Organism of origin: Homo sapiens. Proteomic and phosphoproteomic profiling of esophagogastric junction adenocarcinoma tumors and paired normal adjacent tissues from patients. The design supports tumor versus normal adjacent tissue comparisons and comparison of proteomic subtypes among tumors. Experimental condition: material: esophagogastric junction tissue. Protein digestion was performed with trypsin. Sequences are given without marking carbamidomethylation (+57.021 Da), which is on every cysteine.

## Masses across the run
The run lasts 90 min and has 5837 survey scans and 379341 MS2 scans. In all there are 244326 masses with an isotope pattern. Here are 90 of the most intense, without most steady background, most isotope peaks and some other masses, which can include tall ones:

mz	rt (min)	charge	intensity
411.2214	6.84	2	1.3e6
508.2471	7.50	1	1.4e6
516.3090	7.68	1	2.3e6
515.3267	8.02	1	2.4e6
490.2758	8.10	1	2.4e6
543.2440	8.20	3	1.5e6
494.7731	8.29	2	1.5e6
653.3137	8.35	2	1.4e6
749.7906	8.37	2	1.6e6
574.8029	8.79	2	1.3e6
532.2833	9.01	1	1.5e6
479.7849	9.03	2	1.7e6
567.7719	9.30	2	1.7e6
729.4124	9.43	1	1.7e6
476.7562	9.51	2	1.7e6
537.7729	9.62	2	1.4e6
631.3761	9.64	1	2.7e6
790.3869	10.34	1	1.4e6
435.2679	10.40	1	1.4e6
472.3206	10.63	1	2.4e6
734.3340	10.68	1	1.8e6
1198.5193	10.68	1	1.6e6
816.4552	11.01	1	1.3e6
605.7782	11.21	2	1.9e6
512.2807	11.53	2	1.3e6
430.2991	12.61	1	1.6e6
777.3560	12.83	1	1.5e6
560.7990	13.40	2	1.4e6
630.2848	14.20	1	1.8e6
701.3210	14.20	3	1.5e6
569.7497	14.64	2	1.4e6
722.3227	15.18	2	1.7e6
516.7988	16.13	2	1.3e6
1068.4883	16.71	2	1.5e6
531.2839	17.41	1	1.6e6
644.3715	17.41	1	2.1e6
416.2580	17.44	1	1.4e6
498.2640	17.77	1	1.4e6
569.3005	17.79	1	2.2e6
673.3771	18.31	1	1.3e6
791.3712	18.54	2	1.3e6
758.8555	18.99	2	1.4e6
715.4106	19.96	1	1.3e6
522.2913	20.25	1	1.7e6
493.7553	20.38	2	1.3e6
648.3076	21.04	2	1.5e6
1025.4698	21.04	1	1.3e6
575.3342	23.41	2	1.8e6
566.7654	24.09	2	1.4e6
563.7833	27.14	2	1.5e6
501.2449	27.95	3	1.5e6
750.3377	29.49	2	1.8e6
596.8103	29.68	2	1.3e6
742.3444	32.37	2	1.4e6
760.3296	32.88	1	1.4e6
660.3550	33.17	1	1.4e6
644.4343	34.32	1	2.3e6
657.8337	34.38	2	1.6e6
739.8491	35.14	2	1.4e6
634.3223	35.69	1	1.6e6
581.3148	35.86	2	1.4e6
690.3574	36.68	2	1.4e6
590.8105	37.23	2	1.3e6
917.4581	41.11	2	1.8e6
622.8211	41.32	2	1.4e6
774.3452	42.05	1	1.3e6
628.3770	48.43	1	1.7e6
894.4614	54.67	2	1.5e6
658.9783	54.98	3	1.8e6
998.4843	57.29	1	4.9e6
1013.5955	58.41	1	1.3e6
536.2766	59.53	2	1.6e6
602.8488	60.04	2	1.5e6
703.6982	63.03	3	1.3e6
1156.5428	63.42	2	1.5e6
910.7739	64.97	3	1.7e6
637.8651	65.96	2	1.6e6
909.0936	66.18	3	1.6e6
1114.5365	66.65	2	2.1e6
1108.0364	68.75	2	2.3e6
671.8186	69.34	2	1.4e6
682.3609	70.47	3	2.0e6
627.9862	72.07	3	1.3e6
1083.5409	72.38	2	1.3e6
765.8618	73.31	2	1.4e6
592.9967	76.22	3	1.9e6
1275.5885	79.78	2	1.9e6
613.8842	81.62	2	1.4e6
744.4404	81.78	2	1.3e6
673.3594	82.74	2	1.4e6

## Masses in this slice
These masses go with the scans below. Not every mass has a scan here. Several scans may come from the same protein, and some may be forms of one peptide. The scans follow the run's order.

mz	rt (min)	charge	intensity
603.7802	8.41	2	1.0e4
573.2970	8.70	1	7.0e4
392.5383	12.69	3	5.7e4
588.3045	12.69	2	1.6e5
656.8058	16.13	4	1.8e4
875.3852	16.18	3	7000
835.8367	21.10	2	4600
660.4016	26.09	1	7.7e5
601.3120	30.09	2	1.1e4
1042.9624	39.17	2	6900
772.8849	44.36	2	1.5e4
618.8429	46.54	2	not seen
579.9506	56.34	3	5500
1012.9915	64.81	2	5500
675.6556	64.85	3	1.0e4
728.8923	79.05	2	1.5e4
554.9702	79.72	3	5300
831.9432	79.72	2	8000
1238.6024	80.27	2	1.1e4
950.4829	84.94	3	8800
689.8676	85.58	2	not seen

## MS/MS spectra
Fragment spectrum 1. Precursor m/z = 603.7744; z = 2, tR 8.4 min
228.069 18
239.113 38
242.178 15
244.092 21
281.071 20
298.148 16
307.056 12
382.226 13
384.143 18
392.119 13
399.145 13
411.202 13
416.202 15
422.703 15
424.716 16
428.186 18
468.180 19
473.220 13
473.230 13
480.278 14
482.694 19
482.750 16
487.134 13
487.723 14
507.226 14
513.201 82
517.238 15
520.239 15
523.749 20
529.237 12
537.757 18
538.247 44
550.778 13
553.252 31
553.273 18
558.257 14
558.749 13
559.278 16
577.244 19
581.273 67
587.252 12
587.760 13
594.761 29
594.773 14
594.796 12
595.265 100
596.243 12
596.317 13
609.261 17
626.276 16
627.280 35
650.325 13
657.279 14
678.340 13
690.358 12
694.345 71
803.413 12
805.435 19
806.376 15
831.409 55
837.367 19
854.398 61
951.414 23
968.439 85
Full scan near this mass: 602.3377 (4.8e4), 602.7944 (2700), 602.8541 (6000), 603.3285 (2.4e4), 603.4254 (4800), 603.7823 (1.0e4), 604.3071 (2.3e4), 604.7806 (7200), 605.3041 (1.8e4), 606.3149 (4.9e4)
Plausible peptides:
* THNDIIHNEN, 99%
Source protein: Ezrin (EZR, P15311)
Interpreted peaks: 513.201 y4+, 854.398 y7+, 968.439 y8+, 553.252 y9++, 239.113 b2+, 468.180 b4+, 581.273 b5+, 694.345 b6+, 831.409 b7+, 416.202 b7++, 473.230 b8++, 537.757 b9++, 244.092 y2-H2O+, 609.261 y5-NH3+, 837.367 y7-NH3+, 951.414 y8-NH3+, 529.237 b9-NH3++, 553.273 a5+, 803.413 a7+, 594.773 prec-H2O++, 595.265 prec-NH3++

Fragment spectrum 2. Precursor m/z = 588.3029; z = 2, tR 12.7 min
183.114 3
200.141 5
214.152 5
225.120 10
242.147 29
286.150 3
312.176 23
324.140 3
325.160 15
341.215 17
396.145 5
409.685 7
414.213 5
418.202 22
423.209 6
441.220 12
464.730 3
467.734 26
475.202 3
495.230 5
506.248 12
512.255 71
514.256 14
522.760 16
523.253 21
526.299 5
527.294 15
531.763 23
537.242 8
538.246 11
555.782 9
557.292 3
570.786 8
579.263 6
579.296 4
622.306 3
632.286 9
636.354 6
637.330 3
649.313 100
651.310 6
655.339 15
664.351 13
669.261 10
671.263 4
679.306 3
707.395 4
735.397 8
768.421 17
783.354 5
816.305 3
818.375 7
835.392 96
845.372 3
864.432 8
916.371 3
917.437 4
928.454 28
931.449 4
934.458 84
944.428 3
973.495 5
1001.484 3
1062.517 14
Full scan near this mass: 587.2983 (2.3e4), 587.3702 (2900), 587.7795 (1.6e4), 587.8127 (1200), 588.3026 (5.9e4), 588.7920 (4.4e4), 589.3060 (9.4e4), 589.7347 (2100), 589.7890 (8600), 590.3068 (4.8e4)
Plausible peptides:
* IQVWHAEHR, 99%
Source protein: Ezrin (EZR, P15311)
Interpreted peaks: 312.176 y2+, 441.220 y3+, 512.255 y4+, 649.313 y5+, 325.160 y5++, 835.392 y6+, 418.202 y6++, 934.458 y7+, 467.734 y7++, 1062.517 y8+, 531.763 y8++, 242.147 b2+, 341.215 b3+, 527.294 b4+, 664.351 b5+, 735.397 b6+, 864.432 b7+, 1001.484 b8+, 423.209 y3-H2O+, 495.230 y4-NH3+, 632.286 y5-NH3+, 409.685 y6-NH3++, 917.437 y7-NH3+, 522.760 y8-H2O++, 523.253 y8-NH3++, 225.120 b2-NH3+, 214.152 a2+, 636.354 a5+, 707.395 a6+, 973.495 a8+, 579.296 prec-H2O++, 414.213 internal QVW, 475.202 internal HAEH

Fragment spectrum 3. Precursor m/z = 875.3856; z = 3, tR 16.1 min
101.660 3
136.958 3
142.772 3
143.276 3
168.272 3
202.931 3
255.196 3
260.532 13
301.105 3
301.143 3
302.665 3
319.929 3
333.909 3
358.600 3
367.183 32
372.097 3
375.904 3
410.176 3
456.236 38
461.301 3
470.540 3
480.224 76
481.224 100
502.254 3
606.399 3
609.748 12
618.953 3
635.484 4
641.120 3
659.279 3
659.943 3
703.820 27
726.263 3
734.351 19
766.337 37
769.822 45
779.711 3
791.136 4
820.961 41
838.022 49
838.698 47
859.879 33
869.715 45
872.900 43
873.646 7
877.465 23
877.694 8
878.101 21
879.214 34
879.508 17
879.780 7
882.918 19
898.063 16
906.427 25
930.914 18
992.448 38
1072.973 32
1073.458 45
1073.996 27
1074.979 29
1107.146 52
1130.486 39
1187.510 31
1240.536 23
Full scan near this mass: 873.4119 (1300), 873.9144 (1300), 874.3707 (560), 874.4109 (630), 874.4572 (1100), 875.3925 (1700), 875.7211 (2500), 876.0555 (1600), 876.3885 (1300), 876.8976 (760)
Plausible peptides:
* LHDNPLTDENKEHEADTANMSDK, 90%
Source protein: N-alpha-acetyltransferase 15, NatA auxiliary subunit (NAA15, Q9BXJ9)
Interpreted peaks: 766.337 y7+, 609.748 y11++, 859.879 y15++, 1187.510 y21++, 480.224 b4+, 906.427 b8+, 703.820 b12++, 1072.973 b19++, 869.715 prec-NH3+++

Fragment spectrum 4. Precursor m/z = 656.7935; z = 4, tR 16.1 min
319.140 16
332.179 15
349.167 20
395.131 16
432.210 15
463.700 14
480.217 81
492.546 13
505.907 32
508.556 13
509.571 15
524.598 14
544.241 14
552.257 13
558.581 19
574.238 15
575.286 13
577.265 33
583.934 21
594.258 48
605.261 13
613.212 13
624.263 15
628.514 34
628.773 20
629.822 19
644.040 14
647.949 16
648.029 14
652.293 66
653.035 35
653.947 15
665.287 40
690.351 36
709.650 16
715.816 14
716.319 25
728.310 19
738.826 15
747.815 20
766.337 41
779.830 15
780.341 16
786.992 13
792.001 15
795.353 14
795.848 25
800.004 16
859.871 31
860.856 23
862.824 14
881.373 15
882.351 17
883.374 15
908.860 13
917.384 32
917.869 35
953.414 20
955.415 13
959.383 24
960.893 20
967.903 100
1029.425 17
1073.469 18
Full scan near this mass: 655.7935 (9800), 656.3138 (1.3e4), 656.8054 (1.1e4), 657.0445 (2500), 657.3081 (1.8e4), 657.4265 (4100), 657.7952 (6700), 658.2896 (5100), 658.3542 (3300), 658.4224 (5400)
The same neutral mass as scan 3, at another charge and at about the same time. The peaks in common include scan 3's b4+, y7+ and y15++.
Plausible peptides:
* LHDNPLTDENKEHEADTANMSDK, 99%
Source protein: N-alpha-acetyltransferase 15, NatA auxiliary subunit (NAA15, Q9BXJ9)
Interpreted peaks: 349.167 y3+, 594.258 y5+, 665.287 y6+, 766.337 y7+, 881.373 y8+, 492.546 y13+++, 795.353 y14++, 859.871 y15++, 917.384 y16++, 967.903 y17++, 792.001 y21+++, 480.217 b4+, 577.265 b5+, 690.351 b6+, 653.947 b17+++, 908.860 y16-NH3++, 959.383 y17-NH3++, 652.293 prec-H2O++++, 795.848 y14++ isotope

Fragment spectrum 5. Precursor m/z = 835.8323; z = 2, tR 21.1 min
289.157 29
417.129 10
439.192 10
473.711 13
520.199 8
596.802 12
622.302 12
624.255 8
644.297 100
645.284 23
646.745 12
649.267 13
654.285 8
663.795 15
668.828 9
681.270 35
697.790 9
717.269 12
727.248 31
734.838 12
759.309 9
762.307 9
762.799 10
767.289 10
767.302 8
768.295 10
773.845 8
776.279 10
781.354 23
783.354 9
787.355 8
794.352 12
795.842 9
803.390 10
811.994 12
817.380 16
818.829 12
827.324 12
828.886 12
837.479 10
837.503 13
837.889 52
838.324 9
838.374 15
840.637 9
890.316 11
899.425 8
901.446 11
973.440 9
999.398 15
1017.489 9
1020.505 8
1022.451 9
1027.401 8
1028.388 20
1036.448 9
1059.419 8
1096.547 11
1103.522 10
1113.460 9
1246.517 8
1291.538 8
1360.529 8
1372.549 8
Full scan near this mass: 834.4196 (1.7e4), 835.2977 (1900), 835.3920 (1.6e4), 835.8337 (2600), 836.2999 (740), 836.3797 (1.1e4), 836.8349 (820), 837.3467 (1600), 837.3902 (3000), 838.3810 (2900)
Plausible peptides:
* FYDADDYHPEENR, 99%
Source protein: Probable gluconokinase (IDNK, Q5T6J7)
Interpreted peaks: 289.157 y2+, 644.297 y5+, 781.354 y6+, 1360.529 y11+, 762.307 y12++, 727.248 b6+, 890.316 b7+, 827.324 prec-NH3++

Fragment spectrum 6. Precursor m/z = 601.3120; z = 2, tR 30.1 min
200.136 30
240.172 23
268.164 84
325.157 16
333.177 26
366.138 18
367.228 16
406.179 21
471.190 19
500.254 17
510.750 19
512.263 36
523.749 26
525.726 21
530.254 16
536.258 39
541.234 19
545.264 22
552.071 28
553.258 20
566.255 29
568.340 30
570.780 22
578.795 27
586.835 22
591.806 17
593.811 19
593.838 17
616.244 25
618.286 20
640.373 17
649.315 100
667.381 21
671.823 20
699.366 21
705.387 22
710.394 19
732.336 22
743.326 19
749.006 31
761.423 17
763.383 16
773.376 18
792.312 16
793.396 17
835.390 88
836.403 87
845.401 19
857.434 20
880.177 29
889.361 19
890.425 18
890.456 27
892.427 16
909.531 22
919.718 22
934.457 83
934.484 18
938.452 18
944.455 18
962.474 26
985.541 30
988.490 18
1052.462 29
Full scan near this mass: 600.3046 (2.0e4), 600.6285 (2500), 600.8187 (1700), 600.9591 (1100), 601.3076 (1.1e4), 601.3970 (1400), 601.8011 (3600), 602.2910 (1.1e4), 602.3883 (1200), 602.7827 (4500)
Compared with scan 2, this peptide measures about 26.02 Da heavier. The peaks in common include that scan's y4+, y5+, y5++, y6+ and y7+. Shifted by that mass: scan 2's b2+ to 268.164, b3+ to 367.228, b6+ to 761.423, b7+ to 890.456.
Plausible peptides:
* [Delta:H(2)C(2)]-IQVWHAEHR, 65%
* other, 35%
Source protein: Ezrin (EZR, P15311), if the peptide is right
Interpreted peaks: 512.263 y4+, 649.315 y5+, 325.157 y5++, 835.390 y6+, 934.457 y7+, 268.164 b2+, 367.228 b3+, 761.423 b6+, 890.456 b7+, 240.172 a2+

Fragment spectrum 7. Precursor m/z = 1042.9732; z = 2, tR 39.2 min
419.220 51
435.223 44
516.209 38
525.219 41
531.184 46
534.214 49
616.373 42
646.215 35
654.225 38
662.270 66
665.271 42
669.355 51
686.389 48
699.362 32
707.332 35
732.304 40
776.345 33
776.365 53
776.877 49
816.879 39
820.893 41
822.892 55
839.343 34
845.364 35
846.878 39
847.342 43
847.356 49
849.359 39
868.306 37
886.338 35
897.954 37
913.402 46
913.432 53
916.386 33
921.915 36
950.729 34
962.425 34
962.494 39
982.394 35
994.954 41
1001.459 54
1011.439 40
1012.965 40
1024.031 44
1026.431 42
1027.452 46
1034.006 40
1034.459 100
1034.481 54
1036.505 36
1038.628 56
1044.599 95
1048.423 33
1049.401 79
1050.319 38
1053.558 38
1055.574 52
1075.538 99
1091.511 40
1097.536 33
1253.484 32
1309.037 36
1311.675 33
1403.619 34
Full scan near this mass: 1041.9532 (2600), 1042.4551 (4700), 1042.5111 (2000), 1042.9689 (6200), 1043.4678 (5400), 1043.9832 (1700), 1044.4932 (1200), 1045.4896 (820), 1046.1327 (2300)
Plausible peptides:
* IMDSSQNAYNEDTSALVAR, 90%
Source protein: DNA replication complex GINS protein PSF3 (GINS3, Q9BRX5)
Interpreted peaks: 616.373 y6+, 1075.538 y10+, 776.365 y14++, 534.214 b5+, 662.270 b6+, 847.356 b8+, 1253.484 b11+, 516.209 b5-H2O+, 1034.459 prec-NH3++

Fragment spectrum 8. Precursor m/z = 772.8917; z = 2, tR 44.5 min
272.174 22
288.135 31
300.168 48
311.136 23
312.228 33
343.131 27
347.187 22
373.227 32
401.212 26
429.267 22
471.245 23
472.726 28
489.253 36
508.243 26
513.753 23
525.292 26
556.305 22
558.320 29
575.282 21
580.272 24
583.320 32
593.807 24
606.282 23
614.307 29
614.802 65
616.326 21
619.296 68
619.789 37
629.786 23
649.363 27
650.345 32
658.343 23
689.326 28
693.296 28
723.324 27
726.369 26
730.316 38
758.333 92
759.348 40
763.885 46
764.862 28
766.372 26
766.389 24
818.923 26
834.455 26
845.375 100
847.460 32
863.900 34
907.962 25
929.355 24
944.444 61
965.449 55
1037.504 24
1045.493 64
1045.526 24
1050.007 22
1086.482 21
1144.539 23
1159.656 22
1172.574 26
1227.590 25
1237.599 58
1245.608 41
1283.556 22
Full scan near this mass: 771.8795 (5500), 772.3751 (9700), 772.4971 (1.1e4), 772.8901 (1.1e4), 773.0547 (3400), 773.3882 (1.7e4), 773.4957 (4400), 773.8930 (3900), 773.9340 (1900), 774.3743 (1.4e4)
Plausible peptides:
* IWTVTVSPEQNDR, 99%
Source protein: (Lyso)-N-acylphosphatidylethanolamine lipase (ABHD4, Q8TB40)
Interpreted peaks: 758.333 y6+, 845.375 y7+, 944.444 y8+, 472.726 y8++, 1045.493 y9+, 1245.608 y11+, 300.168 b2+, 1227.590 y11-H2O+, 614.307 y11-H2O++, 614.802 y11-NH3++, 583.320 b5-H2O+, 272.174 a2+, 373.227 a3+, 763.885 prec-H2O++

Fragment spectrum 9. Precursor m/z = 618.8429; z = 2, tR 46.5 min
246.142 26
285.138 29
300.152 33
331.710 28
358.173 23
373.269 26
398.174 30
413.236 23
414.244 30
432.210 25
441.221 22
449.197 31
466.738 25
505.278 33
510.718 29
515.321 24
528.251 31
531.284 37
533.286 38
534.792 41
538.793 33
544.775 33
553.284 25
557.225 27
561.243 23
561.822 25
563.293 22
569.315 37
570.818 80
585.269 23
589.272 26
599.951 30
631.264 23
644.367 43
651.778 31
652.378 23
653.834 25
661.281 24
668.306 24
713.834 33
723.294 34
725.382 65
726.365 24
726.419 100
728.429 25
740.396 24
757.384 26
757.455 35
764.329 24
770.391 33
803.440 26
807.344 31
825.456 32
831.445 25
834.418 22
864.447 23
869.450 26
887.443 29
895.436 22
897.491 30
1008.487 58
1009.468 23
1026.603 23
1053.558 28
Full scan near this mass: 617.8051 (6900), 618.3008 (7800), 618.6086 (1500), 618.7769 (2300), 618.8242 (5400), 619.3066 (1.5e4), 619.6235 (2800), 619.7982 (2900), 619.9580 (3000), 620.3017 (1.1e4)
Plausible peptides:
* VAGPWGPGLVQR, 90%
Source protein: (Lyso)-N-acylphosphatidylethanolamine lipase (ABHD4, Q8TB40)
Interpreted peaks: 515.321 y4+, 726.419 y7+, 505.278 y9++, 569.315 y11++, 652.378 y6-NH3+

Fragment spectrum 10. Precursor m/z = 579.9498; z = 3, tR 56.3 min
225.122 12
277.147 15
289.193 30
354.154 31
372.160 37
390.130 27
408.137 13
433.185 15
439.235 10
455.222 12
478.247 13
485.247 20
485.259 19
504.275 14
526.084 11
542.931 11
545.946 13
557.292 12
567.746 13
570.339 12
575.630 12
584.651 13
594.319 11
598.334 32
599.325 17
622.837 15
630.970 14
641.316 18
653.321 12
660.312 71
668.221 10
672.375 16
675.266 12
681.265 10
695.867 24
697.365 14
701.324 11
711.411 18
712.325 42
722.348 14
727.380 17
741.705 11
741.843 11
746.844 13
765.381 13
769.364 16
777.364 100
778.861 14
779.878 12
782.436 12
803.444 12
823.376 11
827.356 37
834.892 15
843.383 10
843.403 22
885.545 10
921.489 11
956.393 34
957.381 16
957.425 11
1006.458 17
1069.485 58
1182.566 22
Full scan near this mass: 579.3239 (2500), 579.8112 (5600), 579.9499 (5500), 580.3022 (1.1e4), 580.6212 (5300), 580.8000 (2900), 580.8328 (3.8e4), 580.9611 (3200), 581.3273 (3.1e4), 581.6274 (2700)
Plausible peptides:
* AIAYHLLEDYEMAAK, 99%
Source protein: N-alpha-acetyltransferase 15, NatA auxiliary subunit (NAA15, Q9BXJ9)
Interpreted peaks: 289.193 y3+, 712.325 y6+, 827.356 y7+, 956.393 y8+, 1069.485 y9+, 1182.566 y10+, 660.312 y11++, 741.843 y12++, 777.364 y13++, 782.436 b7+, 390.130 internal EDY-H2O, 408.137 internal EDY, 485.247 internal IAYH

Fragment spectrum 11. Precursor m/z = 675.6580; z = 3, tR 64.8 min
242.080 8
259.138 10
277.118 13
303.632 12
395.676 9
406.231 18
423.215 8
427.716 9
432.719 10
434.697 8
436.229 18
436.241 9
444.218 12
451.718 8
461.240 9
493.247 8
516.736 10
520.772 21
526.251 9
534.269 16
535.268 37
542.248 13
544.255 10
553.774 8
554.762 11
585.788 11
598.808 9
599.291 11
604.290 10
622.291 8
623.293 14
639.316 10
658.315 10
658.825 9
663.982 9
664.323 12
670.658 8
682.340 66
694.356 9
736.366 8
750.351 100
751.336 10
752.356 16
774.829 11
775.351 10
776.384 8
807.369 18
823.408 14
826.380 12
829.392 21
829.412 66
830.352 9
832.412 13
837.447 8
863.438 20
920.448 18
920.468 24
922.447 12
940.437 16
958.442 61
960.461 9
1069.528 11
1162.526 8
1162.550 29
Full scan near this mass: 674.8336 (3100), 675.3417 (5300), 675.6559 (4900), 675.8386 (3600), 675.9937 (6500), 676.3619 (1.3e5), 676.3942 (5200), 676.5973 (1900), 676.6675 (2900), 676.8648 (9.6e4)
Plausible peptides:
* GQHLGEQLGFEFFETSAK, 99%
Source protein: Ras-related protein Rab-3C (RAB3C, Q96E17)
Interpreted peaks: 406.231 y4+, 535.268 y5+, 682.340 y6+, 829.412 y7+, 958.442 y8+, 1162.550 y10+, 920.448 y16++, 436.229 b4+, 493.247 b5+, 622.291 b6+, 750.351 b7+, 863.438 b8+, 920.468 b9+, 534.269 b10++, 259.138 y5-H2O++, 664.323 y6-H2O+, 940.437 y8-H2O+, 544.255 y9-H2O++, 604.290 b6-H2O+, 423.215 b8-H2O++, 277.118 internal FE

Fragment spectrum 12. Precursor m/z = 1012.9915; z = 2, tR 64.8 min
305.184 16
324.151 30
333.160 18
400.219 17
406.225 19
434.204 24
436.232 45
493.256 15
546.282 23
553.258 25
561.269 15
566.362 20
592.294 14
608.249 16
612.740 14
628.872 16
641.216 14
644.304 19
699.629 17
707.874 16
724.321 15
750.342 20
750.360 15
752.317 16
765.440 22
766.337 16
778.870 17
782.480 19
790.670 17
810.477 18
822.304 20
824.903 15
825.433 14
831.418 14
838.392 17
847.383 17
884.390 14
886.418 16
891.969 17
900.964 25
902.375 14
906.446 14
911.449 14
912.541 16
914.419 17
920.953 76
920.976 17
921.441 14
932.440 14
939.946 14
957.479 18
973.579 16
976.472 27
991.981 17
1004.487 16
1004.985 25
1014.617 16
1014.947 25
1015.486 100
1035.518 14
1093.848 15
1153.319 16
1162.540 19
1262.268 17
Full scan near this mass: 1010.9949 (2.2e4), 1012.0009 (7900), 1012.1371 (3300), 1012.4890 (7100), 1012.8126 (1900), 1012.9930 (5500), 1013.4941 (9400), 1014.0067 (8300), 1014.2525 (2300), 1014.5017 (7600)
The same neutral mass as scan 11, at another charge and at about the same time. Recurring here: scan 11's b4+, b5+, b7+, y4+ and y10+.
Plausible peptides:
* GQHLGEQLGFEFFETSAK, 90%
Source protein: Ras-related protein Rab-3C (RAB3C, Q96E17)
Interpreted peaks: 305.184 y3+, 406.225 y4+, 553.258 y9++, 1162.540 y10+, 436.232 b4+, 493.256 b5+, 750.360 b7+, 939.946 b17++, 911.449 y16-H2O++, 1004.487 prec-NH3++, 1004.985 prec-NH3++ isotope

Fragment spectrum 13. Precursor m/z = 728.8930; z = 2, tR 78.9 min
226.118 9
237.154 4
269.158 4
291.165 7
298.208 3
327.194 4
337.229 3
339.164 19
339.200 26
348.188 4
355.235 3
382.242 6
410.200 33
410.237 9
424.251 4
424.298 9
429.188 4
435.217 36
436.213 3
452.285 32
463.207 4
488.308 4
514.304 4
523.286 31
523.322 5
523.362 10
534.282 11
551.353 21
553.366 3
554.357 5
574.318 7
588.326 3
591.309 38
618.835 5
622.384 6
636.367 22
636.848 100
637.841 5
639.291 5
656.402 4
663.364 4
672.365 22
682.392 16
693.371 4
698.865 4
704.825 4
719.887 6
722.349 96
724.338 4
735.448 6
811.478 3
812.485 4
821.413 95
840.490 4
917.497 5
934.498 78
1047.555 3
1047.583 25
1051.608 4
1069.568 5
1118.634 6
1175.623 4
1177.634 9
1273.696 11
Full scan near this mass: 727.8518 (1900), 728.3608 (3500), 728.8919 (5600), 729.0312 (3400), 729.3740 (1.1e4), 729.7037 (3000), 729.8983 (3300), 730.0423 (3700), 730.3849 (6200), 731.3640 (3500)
Plausible peptides:
* [Acetyl]-AAPGALLVMGVSGSGK, 99%
Source protein: Probable gluconokinase (IDNK, Q5T6J7)
Interpreted peaks: 291.165 y3+, 348.188 y4+, 435.217 y5+, 534.282 y6+, 591.309 y7+, 722.349 y8+, 821.413 y9+, 934.498 y10+, 1047.583 y11+, 1118.634 y12+, 1175.623 y13+, 588.326 y13++, 636.848 y14++, 672.365 y15++, 339.164 b4+, 410.200 b5+, 523.286 b6+, 636.367 b7+, 735.448 b8+, 663.364 y15-H2O++, 719.887 prec-H2O++, 226.118 internal APG, 339.200 internal PGAL, 355.235 internal GALL, 452.285 internal PGALL, 551.353 internal PGALLV

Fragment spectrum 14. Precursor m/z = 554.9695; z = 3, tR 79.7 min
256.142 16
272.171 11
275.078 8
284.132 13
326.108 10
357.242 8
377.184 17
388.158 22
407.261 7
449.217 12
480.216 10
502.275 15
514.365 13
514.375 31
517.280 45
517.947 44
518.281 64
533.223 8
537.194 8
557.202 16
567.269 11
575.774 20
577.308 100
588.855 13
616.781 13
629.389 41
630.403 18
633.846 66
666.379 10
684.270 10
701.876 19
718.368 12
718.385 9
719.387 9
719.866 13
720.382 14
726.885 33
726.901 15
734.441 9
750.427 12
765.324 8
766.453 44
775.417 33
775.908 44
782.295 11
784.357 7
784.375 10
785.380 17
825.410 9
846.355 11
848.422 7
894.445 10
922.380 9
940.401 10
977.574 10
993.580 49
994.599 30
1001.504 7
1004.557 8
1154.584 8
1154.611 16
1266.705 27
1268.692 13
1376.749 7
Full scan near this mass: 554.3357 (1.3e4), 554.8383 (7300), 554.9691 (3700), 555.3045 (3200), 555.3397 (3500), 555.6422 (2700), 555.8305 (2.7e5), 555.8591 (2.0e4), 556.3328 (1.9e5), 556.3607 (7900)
Plausible peptides:
* IPWLCNLHDILLR, 99%
Source protein: Probable gluconokinase (IDNK, Q5T6J7)
Interpreted peaks: 514.375 y4+, 629.389 y5+, 766.453 y6+, 993.580 y8+, 577.308 y9++, 1266.705 y10+, 633.846 y10++, 726.885 y11++, 775.417 y12++, 517.280 y12+++, 784.375 b6+, 718.385 y11-NH3++, 480.216 internal NLHD

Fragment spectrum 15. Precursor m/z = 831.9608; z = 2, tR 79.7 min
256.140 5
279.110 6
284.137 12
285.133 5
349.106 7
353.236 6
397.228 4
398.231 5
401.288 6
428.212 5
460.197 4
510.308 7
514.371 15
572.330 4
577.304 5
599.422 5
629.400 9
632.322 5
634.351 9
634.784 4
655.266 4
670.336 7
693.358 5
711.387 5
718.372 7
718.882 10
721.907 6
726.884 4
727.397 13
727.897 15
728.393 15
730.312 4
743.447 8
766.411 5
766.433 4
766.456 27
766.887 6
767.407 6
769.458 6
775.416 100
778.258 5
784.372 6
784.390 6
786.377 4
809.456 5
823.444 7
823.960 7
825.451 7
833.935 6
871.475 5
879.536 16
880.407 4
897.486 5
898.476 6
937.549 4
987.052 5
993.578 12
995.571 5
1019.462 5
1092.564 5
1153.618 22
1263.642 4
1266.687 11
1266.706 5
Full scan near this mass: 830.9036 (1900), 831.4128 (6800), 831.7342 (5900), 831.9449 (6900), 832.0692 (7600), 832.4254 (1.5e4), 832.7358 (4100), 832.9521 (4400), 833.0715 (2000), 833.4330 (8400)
The same neutral mass as scan 14, in a different charge state and at about the same time. Recurring here: that scan's y4+, y5+, y6+, y8+, y9++, y10+, y11++ and y12++.
Plausible peptides:
* IPWLCNLHDILLR, 99%
Source protein: Probable gluconokinase (IDNK, Q5T6J7)
Interpreted peaks: 401.288 y3+, 514.371 y4+, 629.400 y5+, 766.456 y6+, 879.536 y7+, 993.578 y8+, 1153.618 y9+, 577.304 y9++, 1266.706 y10+, 726.884 y11++, 775.416 y12++, 397.228 b3+, 510.308 b4+, 670.336 b5+, 784.390 b6+, 718.372 y11-NH3++, 766.411 y12-H2O++, 823.444 prec-NH3++, 284.137 internal PW

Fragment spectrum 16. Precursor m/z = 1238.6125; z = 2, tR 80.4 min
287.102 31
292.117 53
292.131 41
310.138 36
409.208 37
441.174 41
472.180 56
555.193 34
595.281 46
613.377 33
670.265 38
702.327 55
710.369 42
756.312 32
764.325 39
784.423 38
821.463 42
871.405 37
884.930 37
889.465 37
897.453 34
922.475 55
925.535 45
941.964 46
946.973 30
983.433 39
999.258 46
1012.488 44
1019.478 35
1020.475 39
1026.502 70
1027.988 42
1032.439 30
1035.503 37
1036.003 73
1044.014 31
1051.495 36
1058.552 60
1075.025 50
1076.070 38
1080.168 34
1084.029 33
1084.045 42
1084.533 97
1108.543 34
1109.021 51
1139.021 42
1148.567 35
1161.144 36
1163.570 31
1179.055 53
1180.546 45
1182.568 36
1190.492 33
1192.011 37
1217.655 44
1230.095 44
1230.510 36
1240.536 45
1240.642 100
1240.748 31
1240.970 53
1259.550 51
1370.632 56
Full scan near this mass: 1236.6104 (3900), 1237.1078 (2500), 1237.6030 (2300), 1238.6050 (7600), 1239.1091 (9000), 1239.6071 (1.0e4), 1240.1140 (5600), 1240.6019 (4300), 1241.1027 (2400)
Plausible peptides:
* LFNPNDDGKEEPPTTLLWVQY, 85%
* other, 15%
Source protein: N-alpha-acetyltransferase 15, NatA auxiliary subunit (NAA15, Q9BXJ9)
Interpreted peaks: 310.138 y2+, 409.208 y3+, 595.281 y4+, 821.463 y6+, 1217.655 y10+, 1051.495 y18++, 1108.543 y19++, 1259.550 b11+, 884.930 b16++, 1084.045 b19++, 292.131 y2-H2O+, 1075.025 b19-H2O++, 1230.095 prec-NH3++

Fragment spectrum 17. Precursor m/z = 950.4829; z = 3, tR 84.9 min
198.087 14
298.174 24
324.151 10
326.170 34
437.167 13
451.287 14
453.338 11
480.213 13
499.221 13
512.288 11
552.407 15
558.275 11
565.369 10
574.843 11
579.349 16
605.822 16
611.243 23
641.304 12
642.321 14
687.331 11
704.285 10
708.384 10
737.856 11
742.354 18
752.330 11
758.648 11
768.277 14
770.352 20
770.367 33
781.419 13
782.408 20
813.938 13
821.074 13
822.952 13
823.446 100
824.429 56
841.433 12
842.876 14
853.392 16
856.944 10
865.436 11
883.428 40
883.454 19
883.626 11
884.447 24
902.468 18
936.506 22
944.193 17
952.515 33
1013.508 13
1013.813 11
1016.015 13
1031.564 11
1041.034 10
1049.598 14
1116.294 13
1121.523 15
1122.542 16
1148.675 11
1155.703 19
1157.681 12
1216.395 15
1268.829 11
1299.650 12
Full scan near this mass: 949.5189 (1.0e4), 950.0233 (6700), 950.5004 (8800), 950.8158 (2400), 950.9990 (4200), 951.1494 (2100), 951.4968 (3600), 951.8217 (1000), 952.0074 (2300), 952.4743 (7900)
Plausible peptides:
* [Delta:H(2)C(2)]-EGILSDEIYCPPETAVLLGSYAVQAK, 40%
* other, 60%
Source protein: Ezrin (EZR, P15311), if the peptide is right
Interpreted peaks: 823.446 y8+, 936.506 y9+, 1049.598 y10+, 1148.675 y11+, 574.843 y11++, 902.468 y17++, 326.170 b3+, 641.304 b6+, 770.352 b7+, 883.428 b8+, 813.938 y16-NH3++, 865.436 b8-H2O+, 298.174 a3+

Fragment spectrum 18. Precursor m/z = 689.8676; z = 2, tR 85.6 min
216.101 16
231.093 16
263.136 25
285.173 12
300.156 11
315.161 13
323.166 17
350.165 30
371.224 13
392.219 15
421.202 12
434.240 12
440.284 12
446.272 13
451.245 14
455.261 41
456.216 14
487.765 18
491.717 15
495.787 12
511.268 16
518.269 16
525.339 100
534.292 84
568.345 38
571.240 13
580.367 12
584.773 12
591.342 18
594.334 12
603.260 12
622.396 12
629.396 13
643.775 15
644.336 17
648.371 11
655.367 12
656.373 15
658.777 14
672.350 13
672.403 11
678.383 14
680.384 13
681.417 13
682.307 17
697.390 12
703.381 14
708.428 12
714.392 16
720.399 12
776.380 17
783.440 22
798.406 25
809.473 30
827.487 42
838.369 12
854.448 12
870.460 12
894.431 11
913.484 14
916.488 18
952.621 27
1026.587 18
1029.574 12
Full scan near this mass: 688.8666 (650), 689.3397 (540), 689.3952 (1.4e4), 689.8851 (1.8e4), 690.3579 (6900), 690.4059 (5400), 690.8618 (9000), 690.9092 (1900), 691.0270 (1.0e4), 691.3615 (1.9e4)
Plausible peptides:
* NVQLLSQFVSPF, 99%
Source protein: Small ribosomal subunit protein bS18m (MRPS18C, Q9Y3D5)
Interpreted peaks: 263.136 y2+, 350.165 y3+, 455.261 b4+, 568.345 b5+, 655.367 b6+, 783.440 b7+, 1029.574 b9+, 913.484 b8-NH3+

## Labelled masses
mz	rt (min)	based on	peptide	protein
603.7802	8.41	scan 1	THNDIIHNEN	EZR
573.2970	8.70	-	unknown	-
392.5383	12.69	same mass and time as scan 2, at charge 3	IQVWHAEHR	EZR
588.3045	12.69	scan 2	IQVWHAEHR	EZR
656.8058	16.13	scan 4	LHDNPLTDENKEHEADTANMSDK	NAA15
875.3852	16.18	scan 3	LHDNPLTDENKEHEADTANMSDK	NAA15
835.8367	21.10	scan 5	FYDADDYHPEENR	IDNK
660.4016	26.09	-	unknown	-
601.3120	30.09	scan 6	[Delta:H(2)C(2)]-IQVWHAEHR (uncertain)	EZR, if the peptide is right
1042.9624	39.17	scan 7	IMDSSQNAYNEDTSALVAR	GINS3
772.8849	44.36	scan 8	IWTVTVSPEQNDR	ABHD4
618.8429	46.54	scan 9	VAGPWGPGLVQR	ABHD4
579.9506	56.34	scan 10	AIAYHLLEDYEMAAK	NAA15
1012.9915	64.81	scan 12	GQHLGEQLGFEFFETSAK	RAB3C
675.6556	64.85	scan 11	GQHLGEQLGFEFFETSAK	RAB3C
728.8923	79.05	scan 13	[Acetyl]-AAPGALLVMGVSGSGK	IDNK
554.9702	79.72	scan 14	IPWLCNLHDILLR	IDNK
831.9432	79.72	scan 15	IPWLCNLHDILLR	IDNK
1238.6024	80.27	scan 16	LFNPNDDGKEEPPTTLLWVQY	NAA15
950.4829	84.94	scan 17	[Delta:H(2)C(2)]-EGILSDEIYCPPETAVLLGSYAVQAK (only a guess)	EZR, if the peptide is right
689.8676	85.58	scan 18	NVQLLSQFVSPF	MRPS18C

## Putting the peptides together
- Scans 1 and 2: 2 peptides of Ezrin (EZR, P15311). These scans cover residues 172-180 and 548-557 of its 586 residues. Scans 6 and 17 may belong here too.
- Scans 3, 4, 10 and 16: 3 peptides of N-alpha-acetyltransferase 15, NatA auxiliary subunit (NAA15, Q9BXJ9). These scans cover residues 155-169, 358-378 and 568-590 of its 866 residues.
- Scans 5, 13, 14 and 15: 3 peptides of Probable gluconokinase (IDNK, Q5T6J7). These scans cover residues 2-17, 32-44 and 59-71 of its 187 residues.
- Scans 8 and 9: 2 peptides of (Lyso)-N-acylphosphatidylethanolamine lipase (ABHD4, Q8TB40). These scans cover residues 56-68 and 209-220 of its 342 residues.